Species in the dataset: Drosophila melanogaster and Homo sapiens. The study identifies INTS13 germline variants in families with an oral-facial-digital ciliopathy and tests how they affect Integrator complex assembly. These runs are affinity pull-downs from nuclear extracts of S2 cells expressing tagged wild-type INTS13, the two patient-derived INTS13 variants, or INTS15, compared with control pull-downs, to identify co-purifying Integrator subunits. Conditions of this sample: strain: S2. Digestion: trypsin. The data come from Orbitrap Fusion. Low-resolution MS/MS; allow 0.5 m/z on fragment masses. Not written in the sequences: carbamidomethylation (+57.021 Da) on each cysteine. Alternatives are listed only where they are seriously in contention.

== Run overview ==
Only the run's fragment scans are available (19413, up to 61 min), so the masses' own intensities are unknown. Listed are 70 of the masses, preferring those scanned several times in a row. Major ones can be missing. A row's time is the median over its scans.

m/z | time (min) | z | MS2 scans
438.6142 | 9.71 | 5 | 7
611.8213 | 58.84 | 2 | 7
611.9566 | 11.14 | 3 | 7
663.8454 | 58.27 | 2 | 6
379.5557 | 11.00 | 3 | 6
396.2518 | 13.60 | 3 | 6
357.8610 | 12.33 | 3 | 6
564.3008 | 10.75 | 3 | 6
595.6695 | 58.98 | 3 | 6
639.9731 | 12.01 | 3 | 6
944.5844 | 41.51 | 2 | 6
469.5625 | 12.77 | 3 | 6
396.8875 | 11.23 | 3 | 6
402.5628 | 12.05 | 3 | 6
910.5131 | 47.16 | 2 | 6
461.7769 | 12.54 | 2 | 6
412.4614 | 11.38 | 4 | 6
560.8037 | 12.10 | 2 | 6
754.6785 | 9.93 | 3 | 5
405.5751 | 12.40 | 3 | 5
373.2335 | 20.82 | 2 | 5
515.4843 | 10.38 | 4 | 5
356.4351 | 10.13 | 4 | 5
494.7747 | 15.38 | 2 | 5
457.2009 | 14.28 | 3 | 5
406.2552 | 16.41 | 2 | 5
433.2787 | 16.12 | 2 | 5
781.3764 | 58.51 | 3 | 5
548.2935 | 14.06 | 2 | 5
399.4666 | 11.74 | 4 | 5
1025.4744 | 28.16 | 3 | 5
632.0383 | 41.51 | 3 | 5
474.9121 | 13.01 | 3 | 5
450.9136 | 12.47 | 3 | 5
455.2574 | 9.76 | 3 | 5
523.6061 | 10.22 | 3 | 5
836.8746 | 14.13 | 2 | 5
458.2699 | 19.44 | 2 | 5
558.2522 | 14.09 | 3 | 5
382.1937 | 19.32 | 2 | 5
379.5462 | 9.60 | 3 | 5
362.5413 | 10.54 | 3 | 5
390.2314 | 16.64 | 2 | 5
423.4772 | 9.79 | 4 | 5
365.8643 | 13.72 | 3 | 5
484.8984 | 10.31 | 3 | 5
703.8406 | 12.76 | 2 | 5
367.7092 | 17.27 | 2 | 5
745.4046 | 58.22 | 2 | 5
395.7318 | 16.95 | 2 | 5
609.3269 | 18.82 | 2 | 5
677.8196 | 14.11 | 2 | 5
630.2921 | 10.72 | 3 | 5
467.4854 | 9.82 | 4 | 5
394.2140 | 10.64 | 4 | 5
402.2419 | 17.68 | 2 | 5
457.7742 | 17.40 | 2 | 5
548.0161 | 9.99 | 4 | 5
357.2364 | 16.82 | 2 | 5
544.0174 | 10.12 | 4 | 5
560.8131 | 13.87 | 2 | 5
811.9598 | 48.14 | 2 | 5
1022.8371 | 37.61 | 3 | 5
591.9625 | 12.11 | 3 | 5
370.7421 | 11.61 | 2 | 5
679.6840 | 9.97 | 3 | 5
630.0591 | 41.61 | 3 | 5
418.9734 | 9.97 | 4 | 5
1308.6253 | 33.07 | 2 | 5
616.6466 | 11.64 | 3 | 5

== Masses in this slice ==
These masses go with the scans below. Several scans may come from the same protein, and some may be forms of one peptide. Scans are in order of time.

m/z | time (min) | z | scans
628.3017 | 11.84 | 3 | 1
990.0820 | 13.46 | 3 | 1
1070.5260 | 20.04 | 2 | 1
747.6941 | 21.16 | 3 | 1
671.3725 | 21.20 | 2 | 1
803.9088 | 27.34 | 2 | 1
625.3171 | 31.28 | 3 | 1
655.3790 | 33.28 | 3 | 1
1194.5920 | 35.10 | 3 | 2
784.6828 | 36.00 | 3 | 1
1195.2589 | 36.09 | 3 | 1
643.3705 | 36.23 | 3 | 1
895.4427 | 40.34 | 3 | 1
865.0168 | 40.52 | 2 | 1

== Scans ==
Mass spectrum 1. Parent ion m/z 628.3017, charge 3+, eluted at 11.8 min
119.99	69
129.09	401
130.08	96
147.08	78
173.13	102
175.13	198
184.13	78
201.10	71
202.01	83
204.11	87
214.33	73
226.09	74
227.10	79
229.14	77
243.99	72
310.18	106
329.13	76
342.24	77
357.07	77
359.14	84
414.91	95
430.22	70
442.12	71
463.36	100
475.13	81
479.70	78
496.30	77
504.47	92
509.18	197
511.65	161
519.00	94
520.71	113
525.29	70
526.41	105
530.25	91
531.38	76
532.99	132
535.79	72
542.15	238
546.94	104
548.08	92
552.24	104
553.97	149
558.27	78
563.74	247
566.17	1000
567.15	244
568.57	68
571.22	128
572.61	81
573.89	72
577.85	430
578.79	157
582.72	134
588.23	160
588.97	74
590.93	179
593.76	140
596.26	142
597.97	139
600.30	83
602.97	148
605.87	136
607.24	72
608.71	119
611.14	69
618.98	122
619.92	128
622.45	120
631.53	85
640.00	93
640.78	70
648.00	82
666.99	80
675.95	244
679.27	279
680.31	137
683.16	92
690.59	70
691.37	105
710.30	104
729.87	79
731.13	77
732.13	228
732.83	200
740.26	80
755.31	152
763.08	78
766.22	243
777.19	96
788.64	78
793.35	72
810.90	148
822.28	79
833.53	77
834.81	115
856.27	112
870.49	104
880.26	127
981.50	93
Assigned peaks: 175.13: y1 | 201.10: a2 | 229.14: b2 | 329.13: a3 | 357.07: b3 | 430.22: b9²⁺ | 509.18: y4 | 566.17: y5 | 567.15: y5 M+1 | 571.22: b6-NH3 | 588.23: b6 | 602.97: b13²⁺ | 622.45: parent-H2O³⁺ | 679.27: y6 | 680.31: y6 M+1 | 766.22: y7 | 880.26: y8
Top hit: IDKGSSPSSGSNSLGGNYR (high)

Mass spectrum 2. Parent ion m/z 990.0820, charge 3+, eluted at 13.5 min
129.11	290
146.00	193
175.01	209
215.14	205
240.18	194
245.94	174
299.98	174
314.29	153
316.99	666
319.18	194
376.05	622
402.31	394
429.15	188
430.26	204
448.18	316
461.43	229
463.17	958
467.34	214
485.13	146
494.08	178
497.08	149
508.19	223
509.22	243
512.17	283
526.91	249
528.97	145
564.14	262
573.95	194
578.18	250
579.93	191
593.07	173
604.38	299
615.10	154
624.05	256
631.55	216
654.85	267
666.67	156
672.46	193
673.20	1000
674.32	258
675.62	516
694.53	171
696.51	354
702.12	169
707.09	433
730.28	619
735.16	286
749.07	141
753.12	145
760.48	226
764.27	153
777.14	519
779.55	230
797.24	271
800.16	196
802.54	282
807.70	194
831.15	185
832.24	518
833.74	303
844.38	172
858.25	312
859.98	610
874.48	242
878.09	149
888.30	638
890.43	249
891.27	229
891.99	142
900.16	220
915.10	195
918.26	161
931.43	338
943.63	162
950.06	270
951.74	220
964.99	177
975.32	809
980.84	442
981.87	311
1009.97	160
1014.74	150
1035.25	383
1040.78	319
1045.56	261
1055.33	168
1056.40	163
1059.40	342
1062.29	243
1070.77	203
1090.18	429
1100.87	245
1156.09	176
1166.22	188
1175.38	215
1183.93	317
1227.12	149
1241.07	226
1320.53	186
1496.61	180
Assigned peaks: 175.01: y1 | 299.98: b3-NH3 | 316.99: b3 | 319.18: y3 | 376.05: y4 | 463.17: y5 | 673.20: y7 | 674.32: y7 M+1 | 675.62: y14²⁺ | 730.28: y8 | 888.30: y10 | 975.32: y11 | 1040.78: b22²⁺ | 1059.40: y12-NH3
Top hit: SNDISSSSSSSSSGSSSSCNTSGTGPISGGSR (fairly high)

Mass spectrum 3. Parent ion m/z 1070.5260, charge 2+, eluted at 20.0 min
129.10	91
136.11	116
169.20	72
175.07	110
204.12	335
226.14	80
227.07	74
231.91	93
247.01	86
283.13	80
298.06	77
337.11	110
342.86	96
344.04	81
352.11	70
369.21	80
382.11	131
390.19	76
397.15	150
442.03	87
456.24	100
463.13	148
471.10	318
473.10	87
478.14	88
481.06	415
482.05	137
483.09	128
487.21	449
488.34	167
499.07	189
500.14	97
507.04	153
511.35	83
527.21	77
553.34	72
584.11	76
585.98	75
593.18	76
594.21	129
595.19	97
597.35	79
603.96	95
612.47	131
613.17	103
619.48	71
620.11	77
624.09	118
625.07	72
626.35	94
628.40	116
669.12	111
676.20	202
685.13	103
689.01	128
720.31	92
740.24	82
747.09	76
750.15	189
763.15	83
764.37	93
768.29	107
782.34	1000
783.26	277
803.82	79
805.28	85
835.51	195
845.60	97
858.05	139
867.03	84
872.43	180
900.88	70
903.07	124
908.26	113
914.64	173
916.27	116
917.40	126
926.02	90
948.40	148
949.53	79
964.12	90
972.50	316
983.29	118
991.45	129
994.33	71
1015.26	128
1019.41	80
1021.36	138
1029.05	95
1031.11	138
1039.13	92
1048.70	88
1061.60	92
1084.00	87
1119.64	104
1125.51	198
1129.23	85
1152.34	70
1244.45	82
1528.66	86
Assigned peaks: 129.10: y1-H2O | 204.12: y2 | 382.11: b7-H2O | 390.19: y4 | 471.10: a8 | 481.06: b8-H2O | 482.05: b8-H2O M+1 | 487.21: y5 | 488.34: y5 M+1 | 499.07: b8 | 584.11: a9 | 594.21: b9-H2O | 669.12: b10 | 740.24: a11 | 764.37: y8-H2O | 768.29: b11 | 782.34: y8 | 783.26: y8 M+1 | 994.33: y10-NH3 | 1015.26: b13 | 1061.60: parent-H2O²⁺ | 1125.51: y12 | 1528.66: y16
Top hit: GGGGGGGVIGVSCGGQTPPTPSVGK (high)

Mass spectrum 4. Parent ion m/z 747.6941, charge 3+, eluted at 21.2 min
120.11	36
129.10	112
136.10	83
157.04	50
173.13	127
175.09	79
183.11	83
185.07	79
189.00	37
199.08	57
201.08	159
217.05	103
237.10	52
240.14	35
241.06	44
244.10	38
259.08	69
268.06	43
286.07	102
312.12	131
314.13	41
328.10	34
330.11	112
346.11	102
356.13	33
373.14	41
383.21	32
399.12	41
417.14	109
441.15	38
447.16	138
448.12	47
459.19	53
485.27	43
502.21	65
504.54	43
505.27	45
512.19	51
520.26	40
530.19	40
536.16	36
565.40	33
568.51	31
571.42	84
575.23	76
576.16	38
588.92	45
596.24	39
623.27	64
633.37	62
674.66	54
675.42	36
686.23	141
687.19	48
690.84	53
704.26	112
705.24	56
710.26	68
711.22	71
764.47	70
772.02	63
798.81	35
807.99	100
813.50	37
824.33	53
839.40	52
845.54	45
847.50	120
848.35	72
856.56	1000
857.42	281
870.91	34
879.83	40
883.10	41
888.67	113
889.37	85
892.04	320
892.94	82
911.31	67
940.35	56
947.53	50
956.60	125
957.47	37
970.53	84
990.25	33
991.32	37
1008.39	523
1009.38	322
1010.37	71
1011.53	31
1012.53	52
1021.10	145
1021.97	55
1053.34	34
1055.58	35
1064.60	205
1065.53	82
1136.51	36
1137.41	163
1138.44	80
Assigned peaks: 120.11: F immonium | 173.13: a2 | 175.09: y1 | 183.11: b2-H2O | 201.08: b2 | 312.12: b3-H2O or y5²⁺ | 330.11: b3 | 417.14: y3-H2O | 441.15: b4-H2O | 459.19: b4 | 512.19: b5-H2O | 530.19: b5 | 536.16: y4 | 571.42: y15³⁺ | 623.27: y5 | 633.37: y11²⁺ | 686.23: a7 | 690.84: y12²⁺ | 764.47: y13²⁺ | 807.99: y14²⁺ | 824.33: y7 | 847.50: y15-H2O²⁺ | 856.56: y15²⁺ | 892.04: y16²⁺ | 911.31: y8 | 956.60: y17²⁺ | 1008.39: y9 | 1009.38: y9 M+1 | 1021.10: y18²⁺ | 1064.60: y19²⁺ | 1137.41: y10 | 1138.44: y10 M+1
Top hit: LSEEAPSFDKEPSNSSTFLR (high)

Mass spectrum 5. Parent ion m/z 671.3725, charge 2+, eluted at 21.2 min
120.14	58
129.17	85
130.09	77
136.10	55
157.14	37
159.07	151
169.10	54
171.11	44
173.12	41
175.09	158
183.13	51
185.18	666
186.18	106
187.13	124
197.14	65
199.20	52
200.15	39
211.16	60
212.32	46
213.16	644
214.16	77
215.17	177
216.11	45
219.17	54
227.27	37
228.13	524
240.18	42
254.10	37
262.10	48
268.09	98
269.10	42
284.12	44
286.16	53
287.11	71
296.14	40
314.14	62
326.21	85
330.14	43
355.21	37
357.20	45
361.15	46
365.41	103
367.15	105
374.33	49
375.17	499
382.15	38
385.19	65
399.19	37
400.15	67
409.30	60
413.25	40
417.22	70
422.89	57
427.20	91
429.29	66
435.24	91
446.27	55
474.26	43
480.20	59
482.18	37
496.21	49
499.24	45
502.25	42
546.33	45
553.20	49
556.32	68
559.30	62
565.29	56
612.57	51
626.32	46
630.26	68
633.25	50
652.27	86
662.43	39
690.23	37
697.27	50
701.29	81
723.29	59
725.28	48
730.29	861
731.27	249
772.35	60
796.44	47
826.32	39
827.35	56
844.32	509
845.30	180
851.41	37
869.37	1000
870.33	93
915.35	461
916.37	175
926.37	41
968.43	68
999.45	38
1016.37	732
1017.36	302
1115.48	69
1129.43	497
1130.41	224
Assigned peaks: 175.09: y1 | 185.18: a2 | 213.16: b2 | 286.16: y2-H2O | 287.11: y2-NH3 | 326.21: b3 | 365.41: y6²⁺ | 400.15: y3-NH3 | 409.30: b4-H2O | 417.22: y3 | 427.20: b4 | 480.20: b5-H2O | 546.33: y4 | 633.25: y5 | 730.29: y6 | 731.27: y6 M+1 | 796.44: b8 | 826.32: y7-H2O | 827.35: y7-NH3 | 844.32: y7 | 845.30: y7 M+1 | 915.35: y8 | 916.37: y8 M+1 | 999.45: y9-NH3 | 1016.37: y9 | 1017.36: y9 M+1 | 1129.43: y10 | 1130.41: y10 M+1
Top hit: LVITANPSEIER (high)

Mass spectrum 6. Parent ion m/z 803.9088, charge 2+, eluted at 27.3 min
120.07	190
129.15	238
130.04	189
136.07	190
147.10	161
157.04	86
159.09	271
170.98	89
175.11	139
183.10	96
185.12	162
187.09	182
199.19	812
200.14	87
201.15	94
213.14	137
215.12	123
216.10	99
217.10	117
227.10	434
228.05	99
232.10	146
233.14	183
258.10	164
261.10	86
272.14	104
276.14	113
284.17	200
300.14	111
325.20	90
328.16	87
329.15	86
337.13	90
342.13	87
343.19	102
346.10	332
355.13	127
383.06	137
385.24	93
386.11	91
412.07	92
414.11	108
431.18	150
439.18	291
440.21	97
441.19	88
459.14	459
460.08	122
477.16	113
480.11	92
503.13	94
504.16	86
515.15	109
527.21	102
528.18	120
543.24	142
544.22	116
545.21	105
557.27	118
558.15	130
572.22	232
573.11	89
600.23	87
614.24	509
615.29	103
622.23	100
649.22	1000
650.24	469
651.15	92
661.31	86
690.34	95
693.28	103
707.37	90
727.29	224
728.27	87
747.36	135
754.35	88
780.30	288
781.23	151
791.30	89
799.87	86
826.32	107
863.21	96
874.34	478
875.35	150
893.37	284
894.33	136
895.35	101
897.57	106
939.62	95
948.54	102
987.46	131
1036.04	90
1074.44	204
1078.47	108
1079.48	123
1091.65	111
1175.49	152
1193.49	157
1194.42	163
Assigned peaks: 120.07: F immonium | 157.04: y1-H2O | 175.11: y1 | 217.10: b2 | 232.10: y2 | 276.14: a3 | 414.11: b4-H2O | 515.15: b5-H2O | 557.27: y5 | 614.24: y6 | 615.29: y6 M+1 | 727.29: y7 | 728.27: y7 M+1 | 863.21: b8-NH3 | 874.34: y8 | 875.35: y8 M+1 | 987.46: y9 | 1074.44: y10 | 1175.49: y11
Top hit: SESQTSIFLGPLDGR (high)

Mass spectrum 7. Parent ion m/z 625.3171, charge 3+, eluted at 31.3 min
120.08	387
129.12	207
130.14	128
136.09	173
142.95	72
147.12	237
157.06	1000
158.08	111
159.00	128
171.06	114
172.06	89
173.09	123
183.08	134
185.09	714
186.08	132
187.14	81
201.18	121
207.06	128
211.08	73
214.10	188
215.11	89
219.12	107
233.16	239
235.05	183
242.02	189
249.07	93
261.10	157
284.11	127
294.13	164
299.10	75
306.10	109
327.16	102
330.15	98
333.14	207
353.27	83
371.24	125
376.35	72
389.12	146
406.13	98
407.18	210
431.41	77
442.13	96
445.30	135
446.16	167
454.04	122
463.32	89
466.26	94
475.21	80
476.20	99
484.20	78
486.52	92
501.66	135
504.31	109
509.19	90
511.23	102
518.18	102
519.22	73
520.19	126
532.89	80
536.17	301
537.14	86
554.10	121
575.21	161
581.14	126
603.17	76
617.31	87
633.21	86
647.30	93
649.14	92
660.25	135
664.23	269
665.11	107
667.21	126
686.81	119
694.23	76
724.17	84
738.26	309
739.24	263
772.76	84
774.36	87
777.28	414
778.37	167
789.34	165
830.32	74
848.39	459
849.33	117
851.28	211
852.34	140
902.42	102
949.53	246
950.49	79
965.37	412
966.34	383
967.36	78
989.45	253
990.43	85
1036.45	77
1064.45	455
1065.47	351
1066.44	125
Assigned peaks: no assignments
Top hit: no confident match

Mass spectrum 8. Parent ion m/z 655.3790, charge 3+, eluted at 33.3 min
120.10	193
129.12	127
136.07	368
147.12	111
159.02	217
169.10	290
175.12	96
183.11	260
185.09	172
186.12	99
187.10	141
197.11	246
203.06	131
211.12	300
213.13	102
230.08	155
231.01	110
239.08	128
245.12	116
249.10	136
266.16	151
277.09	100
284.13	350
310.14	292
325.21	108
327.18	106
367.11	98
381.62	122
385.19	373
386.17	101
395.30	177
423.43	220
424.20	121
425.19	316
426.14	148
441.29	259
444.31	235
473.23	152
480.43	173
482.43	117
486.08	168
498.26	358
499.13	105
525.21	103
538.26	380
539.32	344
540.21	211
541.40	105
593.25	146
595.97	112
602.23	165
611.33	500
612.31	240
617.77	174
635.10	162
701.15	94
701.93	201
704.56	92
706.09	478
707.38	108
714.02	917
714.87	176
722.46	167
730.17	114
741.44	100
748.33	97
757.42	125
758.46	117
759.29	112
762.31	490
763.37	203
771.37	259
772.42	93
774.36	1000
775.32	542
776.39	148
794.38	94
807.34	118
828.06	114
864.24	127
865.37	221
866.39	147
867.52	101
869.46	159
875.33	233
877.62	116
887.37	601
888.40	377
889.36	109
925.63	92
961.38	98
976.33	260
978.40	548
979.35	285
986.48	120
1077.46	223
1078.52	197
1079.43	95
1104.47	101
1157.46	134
Assigned peaks: 136.07: Y immonium | 147.12: y1 | 183.11: a2 | 211.12: b2 | 284.13: y2 | 310.14: b3 | 367.11: y3-H2O | 385.19: y3 | 386.17: y3 M+1 | 498.26: y4 | 499.13: y4 M+1 | 538.26: b5 | 595.97: b12²⁺ | 611.33: y5 | 612.31: y5 M+1 | 714.02: y13²⁺ | 771.37: y14²⁺ | 774.36: y6 | 775.32: y6 M+1 | 807.34: b8 | 828.06: y15²⁺ | 869.46: y7-H2O | 877.62: y16²⁺ | 887.37: y7 | 888.40: y7 M+1 | 978.40: b10 | 979.35: b10 M+1 | 986.48: y8 | 1077.46: b11
Top hit: LPVIDPATGNVLYILTHK (fairly high)

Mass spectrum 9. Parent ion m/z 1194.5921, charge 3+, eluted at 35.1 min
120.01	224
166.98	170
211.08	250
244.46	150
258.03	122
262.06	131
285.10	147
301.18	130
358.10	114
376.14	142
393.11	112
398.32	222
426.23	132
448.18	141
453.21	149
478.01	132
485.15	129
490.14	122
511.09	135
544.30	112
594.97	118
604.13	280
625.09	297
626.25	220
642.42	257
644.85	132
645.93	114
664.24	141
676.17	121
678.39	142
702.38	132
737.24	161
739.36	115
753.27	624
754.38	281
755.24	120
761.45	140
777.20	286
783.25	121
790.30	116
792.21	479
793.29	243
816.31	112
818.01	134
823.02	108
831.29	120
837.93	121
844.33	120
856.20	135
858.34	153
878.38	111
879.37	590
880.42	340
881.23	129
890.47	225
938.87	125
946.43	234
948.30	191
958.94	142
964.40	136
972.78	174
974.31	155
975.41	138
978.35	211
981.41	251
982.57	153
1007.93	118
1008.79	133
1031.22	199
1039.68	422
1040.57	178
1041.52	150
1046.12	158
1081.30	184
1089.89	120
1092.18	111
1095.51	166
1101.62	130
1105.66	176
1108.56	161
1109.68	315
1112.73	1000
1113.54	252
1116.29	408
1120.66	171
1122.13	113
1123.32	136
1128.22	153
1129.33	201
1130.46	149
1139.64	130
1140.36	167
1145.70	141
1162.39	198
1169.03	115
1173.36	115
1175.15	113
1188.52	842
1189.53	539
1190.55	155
Assigned peaks: 120.01: F immonium | 285.10: b2 | 358.10: y3-H2O | 376.14: y3 | 625.09: b5 | 753.27: b6 | 754.38: b6 M+1 | 792.21: y7 | 793.29: y7 M+1 | 879.37: y8 | 880.42: y8 M+1 | 946.43: b17²⁺ or b9-H2O | 964.40: b9 | 974.31: y20²⁺ | 978.35: y9 | 1039.68: b19²⁺ | 1089.89: b20²⁺ | 1188.52: y11 | 1189.53: y11 M+1
Top hit: FHLNIQPGGYNDMFSGLSVTGASPIVSPFATSNR (fairly high)

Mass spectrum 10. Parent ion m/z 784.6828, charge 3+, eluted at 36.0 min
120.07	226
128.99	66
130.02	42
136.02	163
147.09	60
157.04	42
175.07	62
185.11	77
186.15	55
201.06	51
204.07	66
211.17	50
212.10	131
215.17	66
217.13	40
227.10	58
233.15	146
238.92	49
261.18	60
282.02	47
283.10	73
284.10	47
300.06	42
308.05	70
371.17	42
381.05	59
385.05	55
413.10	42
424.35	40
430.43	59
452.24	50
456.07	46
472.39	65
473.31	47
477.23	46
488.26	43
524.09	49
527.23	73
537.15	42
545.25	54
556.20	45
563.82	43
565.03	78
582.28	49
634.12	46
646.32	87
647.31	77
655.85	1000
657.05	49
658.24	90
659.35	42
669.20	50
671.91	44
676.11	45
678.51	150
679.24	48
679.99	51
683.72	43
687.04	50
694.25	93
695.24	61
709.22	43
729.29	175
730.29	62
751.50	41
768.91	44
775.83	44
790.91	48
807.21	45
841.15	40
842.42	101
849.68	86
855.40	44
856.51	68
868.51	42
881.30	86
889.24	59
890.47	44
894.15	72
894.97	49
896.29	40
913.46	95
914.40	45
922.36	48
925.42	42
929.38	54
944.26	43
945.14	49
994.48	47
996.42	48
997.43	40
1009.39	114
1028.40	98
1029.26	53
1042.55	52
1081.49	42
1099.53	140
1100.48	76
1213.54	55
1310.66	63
Assigned peaks: 120.07: F immonium | 136.02: Y immonium | 157.04: y1-H2O | 175.07: y1 | 308.05: b3 | 678.51: y11²⁺ | 694.25: y5 | 1009.39: y8
Top hit: SGYMLQETSQFADSIEQMMR (fairly high)

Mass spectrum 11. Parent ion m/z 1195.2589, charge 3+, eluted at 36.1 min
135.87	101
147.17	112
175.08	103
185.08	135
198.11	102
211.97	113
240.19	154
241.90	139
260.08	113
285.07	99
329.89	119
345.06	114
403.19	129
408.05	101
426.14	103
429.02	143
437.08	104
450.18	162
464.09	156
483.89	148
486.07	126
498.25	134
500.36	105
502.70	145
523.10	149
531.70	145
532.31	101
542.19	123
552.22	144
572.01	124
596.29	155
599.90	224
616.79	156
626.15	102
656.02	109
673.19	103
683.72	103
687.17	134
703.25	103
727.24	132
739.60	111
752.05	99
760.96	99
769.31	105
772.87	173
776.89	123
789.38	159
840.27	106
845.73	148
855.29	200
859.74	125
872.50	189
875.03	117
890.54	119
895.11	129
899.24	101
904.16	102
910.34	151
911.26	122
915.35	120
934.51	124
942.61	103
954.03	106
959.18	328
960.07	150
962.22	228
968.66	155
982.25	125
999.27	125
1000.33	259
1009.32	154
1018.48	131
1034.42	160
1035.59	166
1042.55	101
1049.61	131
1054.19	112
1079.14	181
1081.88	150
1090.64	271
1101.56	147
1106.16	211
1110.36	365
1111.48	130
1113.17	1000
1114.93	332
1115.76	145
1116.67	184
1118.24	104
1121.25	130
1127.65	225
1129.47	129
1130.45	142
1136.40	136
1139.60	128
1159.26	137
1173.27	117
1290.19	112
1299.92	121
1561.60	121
Assigned peaks: 175.08: y1 | 240.19: b2-NH3 | 403.19: y3 | 872.50: y8 | 934.51: b8 | 959.18: y9 | 960.07: y9 M+1 | 982.25: y18²⁺ | 1090.64: y10 | 1110.36: y31³⁺ | 1116.67: b10-H2O
Top hit: KQRVYSATISSGLDDSLDELDSLMSGLAIN[+0.9840]MPR (medium)

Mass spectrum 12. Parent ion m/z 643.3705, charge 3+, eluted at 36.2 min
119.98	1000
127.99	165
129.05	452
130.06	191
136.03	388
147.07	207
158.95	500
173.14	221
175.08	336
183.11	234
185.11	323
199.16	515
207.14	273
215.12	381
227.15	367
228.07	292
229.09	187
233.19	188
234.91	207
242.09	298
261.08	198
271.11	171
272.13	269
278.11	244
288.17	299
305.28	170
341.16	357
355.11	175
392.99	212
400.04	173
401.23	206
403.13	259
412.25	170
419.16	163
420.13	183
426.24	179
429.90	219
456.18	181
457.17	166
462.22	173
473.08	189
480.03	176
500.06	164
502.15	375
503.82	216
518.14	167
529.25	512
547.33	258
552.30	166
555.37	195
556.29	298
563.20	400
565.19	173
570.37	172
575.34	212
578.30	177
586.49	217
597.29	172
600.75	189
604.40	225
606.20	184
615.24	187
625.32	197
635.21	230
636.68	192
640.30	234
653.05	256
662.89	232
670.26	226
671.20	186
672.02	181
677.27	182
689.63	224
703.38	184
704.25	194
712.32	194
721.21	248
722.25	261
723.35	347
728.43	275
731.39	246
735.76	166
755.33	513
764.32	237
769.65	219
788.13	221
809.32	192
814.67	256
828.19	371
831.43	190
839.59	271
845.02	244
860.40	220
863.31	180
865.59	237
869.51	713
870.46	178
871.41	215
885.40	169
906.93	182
Assigned peaks: 136.03: Y immonium | 175.08: y1 | 199.16: a2 | 227.15: b2 | 271.11: y2-NH3 | 288.17: y2 | 341.16: b3 | 401.23: y3 | 529.25: y4 | 556.29: y9²⁺ | 575.34: b5 | 625.32: y5-NH3 | 704.25: b6 | 755.33: y6 or b13-H2O²⁺ | 869.51: y7 | 870.46: y7 M+1
Top hit: LLNYAELNQNIIQLLR (high)

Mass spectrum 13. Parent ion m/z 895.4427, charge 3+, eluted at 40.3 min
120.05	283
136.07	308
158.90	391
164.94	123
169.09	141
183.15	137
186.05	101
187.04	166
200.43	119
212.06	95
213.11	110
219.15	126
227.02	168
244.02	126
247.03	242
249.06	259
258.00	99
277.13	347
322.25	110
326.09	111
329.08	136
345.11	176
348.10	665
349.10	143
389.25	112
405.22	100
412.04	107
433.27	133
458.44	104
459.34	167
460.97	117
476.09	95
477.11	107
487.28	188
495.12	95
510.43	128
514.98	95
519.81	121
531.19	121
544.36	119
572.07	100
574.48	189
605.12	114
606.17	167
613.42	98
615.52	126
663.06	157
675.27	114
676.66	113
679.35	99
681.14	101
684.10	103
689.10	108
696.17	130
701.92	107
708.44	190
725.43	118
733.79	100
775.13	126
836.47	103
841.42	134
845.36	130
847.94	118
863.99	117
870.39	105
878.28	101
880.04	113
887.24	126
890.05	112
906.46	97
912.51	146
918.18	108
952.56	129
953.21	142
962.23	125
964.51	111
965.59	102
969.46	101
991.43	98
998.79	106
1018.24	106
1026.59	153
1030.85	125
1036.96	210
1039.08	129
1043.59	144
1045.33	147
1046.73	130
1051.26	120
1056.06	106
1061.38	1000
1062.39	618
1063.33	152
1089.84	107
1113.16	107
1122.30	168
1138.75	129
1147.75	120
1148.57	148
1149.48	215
Assigned peaks: 120.05: F immonium | 136.07: Y immonium | 158.90: W immonium | 249.06: a2 | 277.13: b2 | 322.25: y2 | 348.10: b3 | 459.34: y3 | 606.17: y4 | 708.44: y12²⁺ | 964.51: y8 | 1056.06: y17²⁺ | 1061.38: y9 | 1062.39: y9 M+1
Top hit: LYALIDCLFCPAWPSSALFHFR (high)

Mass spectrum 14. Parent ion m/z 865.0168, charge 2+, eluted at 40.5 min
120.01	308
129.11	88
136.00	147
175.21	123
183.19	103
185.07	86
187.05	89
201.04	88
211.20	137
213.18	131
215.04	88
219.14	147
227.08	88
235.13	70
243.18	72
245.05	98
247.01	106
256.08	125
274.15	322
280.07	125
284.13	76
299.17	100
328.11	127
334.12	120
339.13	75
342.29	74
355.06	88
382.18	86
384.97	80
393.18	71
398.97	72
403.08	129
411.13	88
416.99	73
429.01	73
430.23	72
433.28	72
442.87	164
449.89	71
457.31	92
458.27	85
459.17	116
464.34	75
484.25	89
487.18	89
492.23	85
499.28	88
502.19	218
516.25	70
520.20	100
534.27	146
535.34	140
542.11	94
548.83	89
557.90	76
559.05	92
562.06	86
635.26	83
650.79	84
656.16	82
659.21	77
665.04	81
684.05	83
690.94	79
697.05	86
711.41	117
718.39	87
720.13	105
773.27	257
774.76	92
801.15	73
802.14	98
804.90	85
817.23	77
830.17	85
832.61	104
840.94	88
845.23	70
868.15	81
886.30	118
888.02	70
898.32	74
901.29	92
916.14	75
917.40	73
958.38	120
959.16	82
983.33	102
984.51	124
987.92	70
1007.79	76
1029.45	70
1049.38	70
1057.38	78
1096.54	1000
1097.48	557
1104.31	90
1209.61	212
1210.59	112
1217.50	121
Assigned peaks: 219.14: a2 | 247.01: b2 | 256.08: y2-H2O | 274.15: y2 | 334.12: b3 | 393.18: a4 | 403.08: b4-H2O | 429.01: y4-NH3 | 492.23: a5 | 502.19: b5-H2O | 520.20: b5 | 548.83: y10²⁺ | 559.05: y5 | 773.27: y7 | 886.30: y8 | 1029.45: a10 | 1057.38: b10 | 1096.54: y10 | 1097.48: y10 M+1 | 1209.61: y11 | 1210.59: y11 M+1
Top hit: FVSSVLPLITLIGDVR (high)

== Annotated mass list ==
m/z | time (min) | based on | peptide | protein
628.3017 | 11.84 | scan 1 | IDKGSSPSSGSNSLGGNYR | dNAT1
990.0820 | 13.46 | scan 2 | SNDISSSSSSSSSGSSSSCNTSGTGPISGGSR | red
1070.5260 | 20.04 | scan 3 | GGGGGGGVIGVSCGGQTPPTPSVGK | dNAT1
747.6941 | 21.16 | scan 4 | LSEEAPSFDKEPSNSSTFLR | dNAT1
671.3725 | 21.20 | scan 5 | LVITANPSEIER | dNAT1
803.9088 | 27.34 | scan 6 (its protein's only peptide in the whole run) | SESQTSIFLGPLDGR | MED16 (rests on one peptide)
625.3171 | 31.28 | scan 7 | unknown | -
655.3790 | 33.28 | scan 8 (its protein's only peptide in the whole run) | LPVIDPATGNVLYILTHK | SNF4Agamma (rests on one peptide)
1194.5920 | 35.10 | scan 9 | FHLNIQPGGYNDMFSGLSVTGASPIVSPFATSNR | dNAT1
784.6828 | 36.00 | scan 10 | SGYMLQETSQFADSIEQMMR | Gp93
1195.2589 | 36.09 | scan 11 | KQRVYSATISSGLDDSLDELDSLMSGLAIN[+0.9840]MPR (uncertain) | hts, if the peptide is right
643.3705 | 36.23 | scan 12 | LLNYAELNQNIIQLLR | LD09503p (Q95RV6)
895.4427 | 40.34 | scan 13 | LYALIDCLFCPAWPSSALFHFR | LD40415p (Q9VMM4)
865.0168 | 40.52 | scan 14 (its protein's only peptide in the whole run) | FVSSVLPLITLIGDVR | Pop5 (rests on one peptide)

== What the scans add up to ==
- Scans 1, 3, 4, 5 and 9: 5 peptides of Eukaryotic translation initiation factor 4 gamma 2 (dNAT1, Q5KTT4). These scans cover residues 104-115, 124-148, 176-194, 617-636 and 832-865 of its 1526 residues.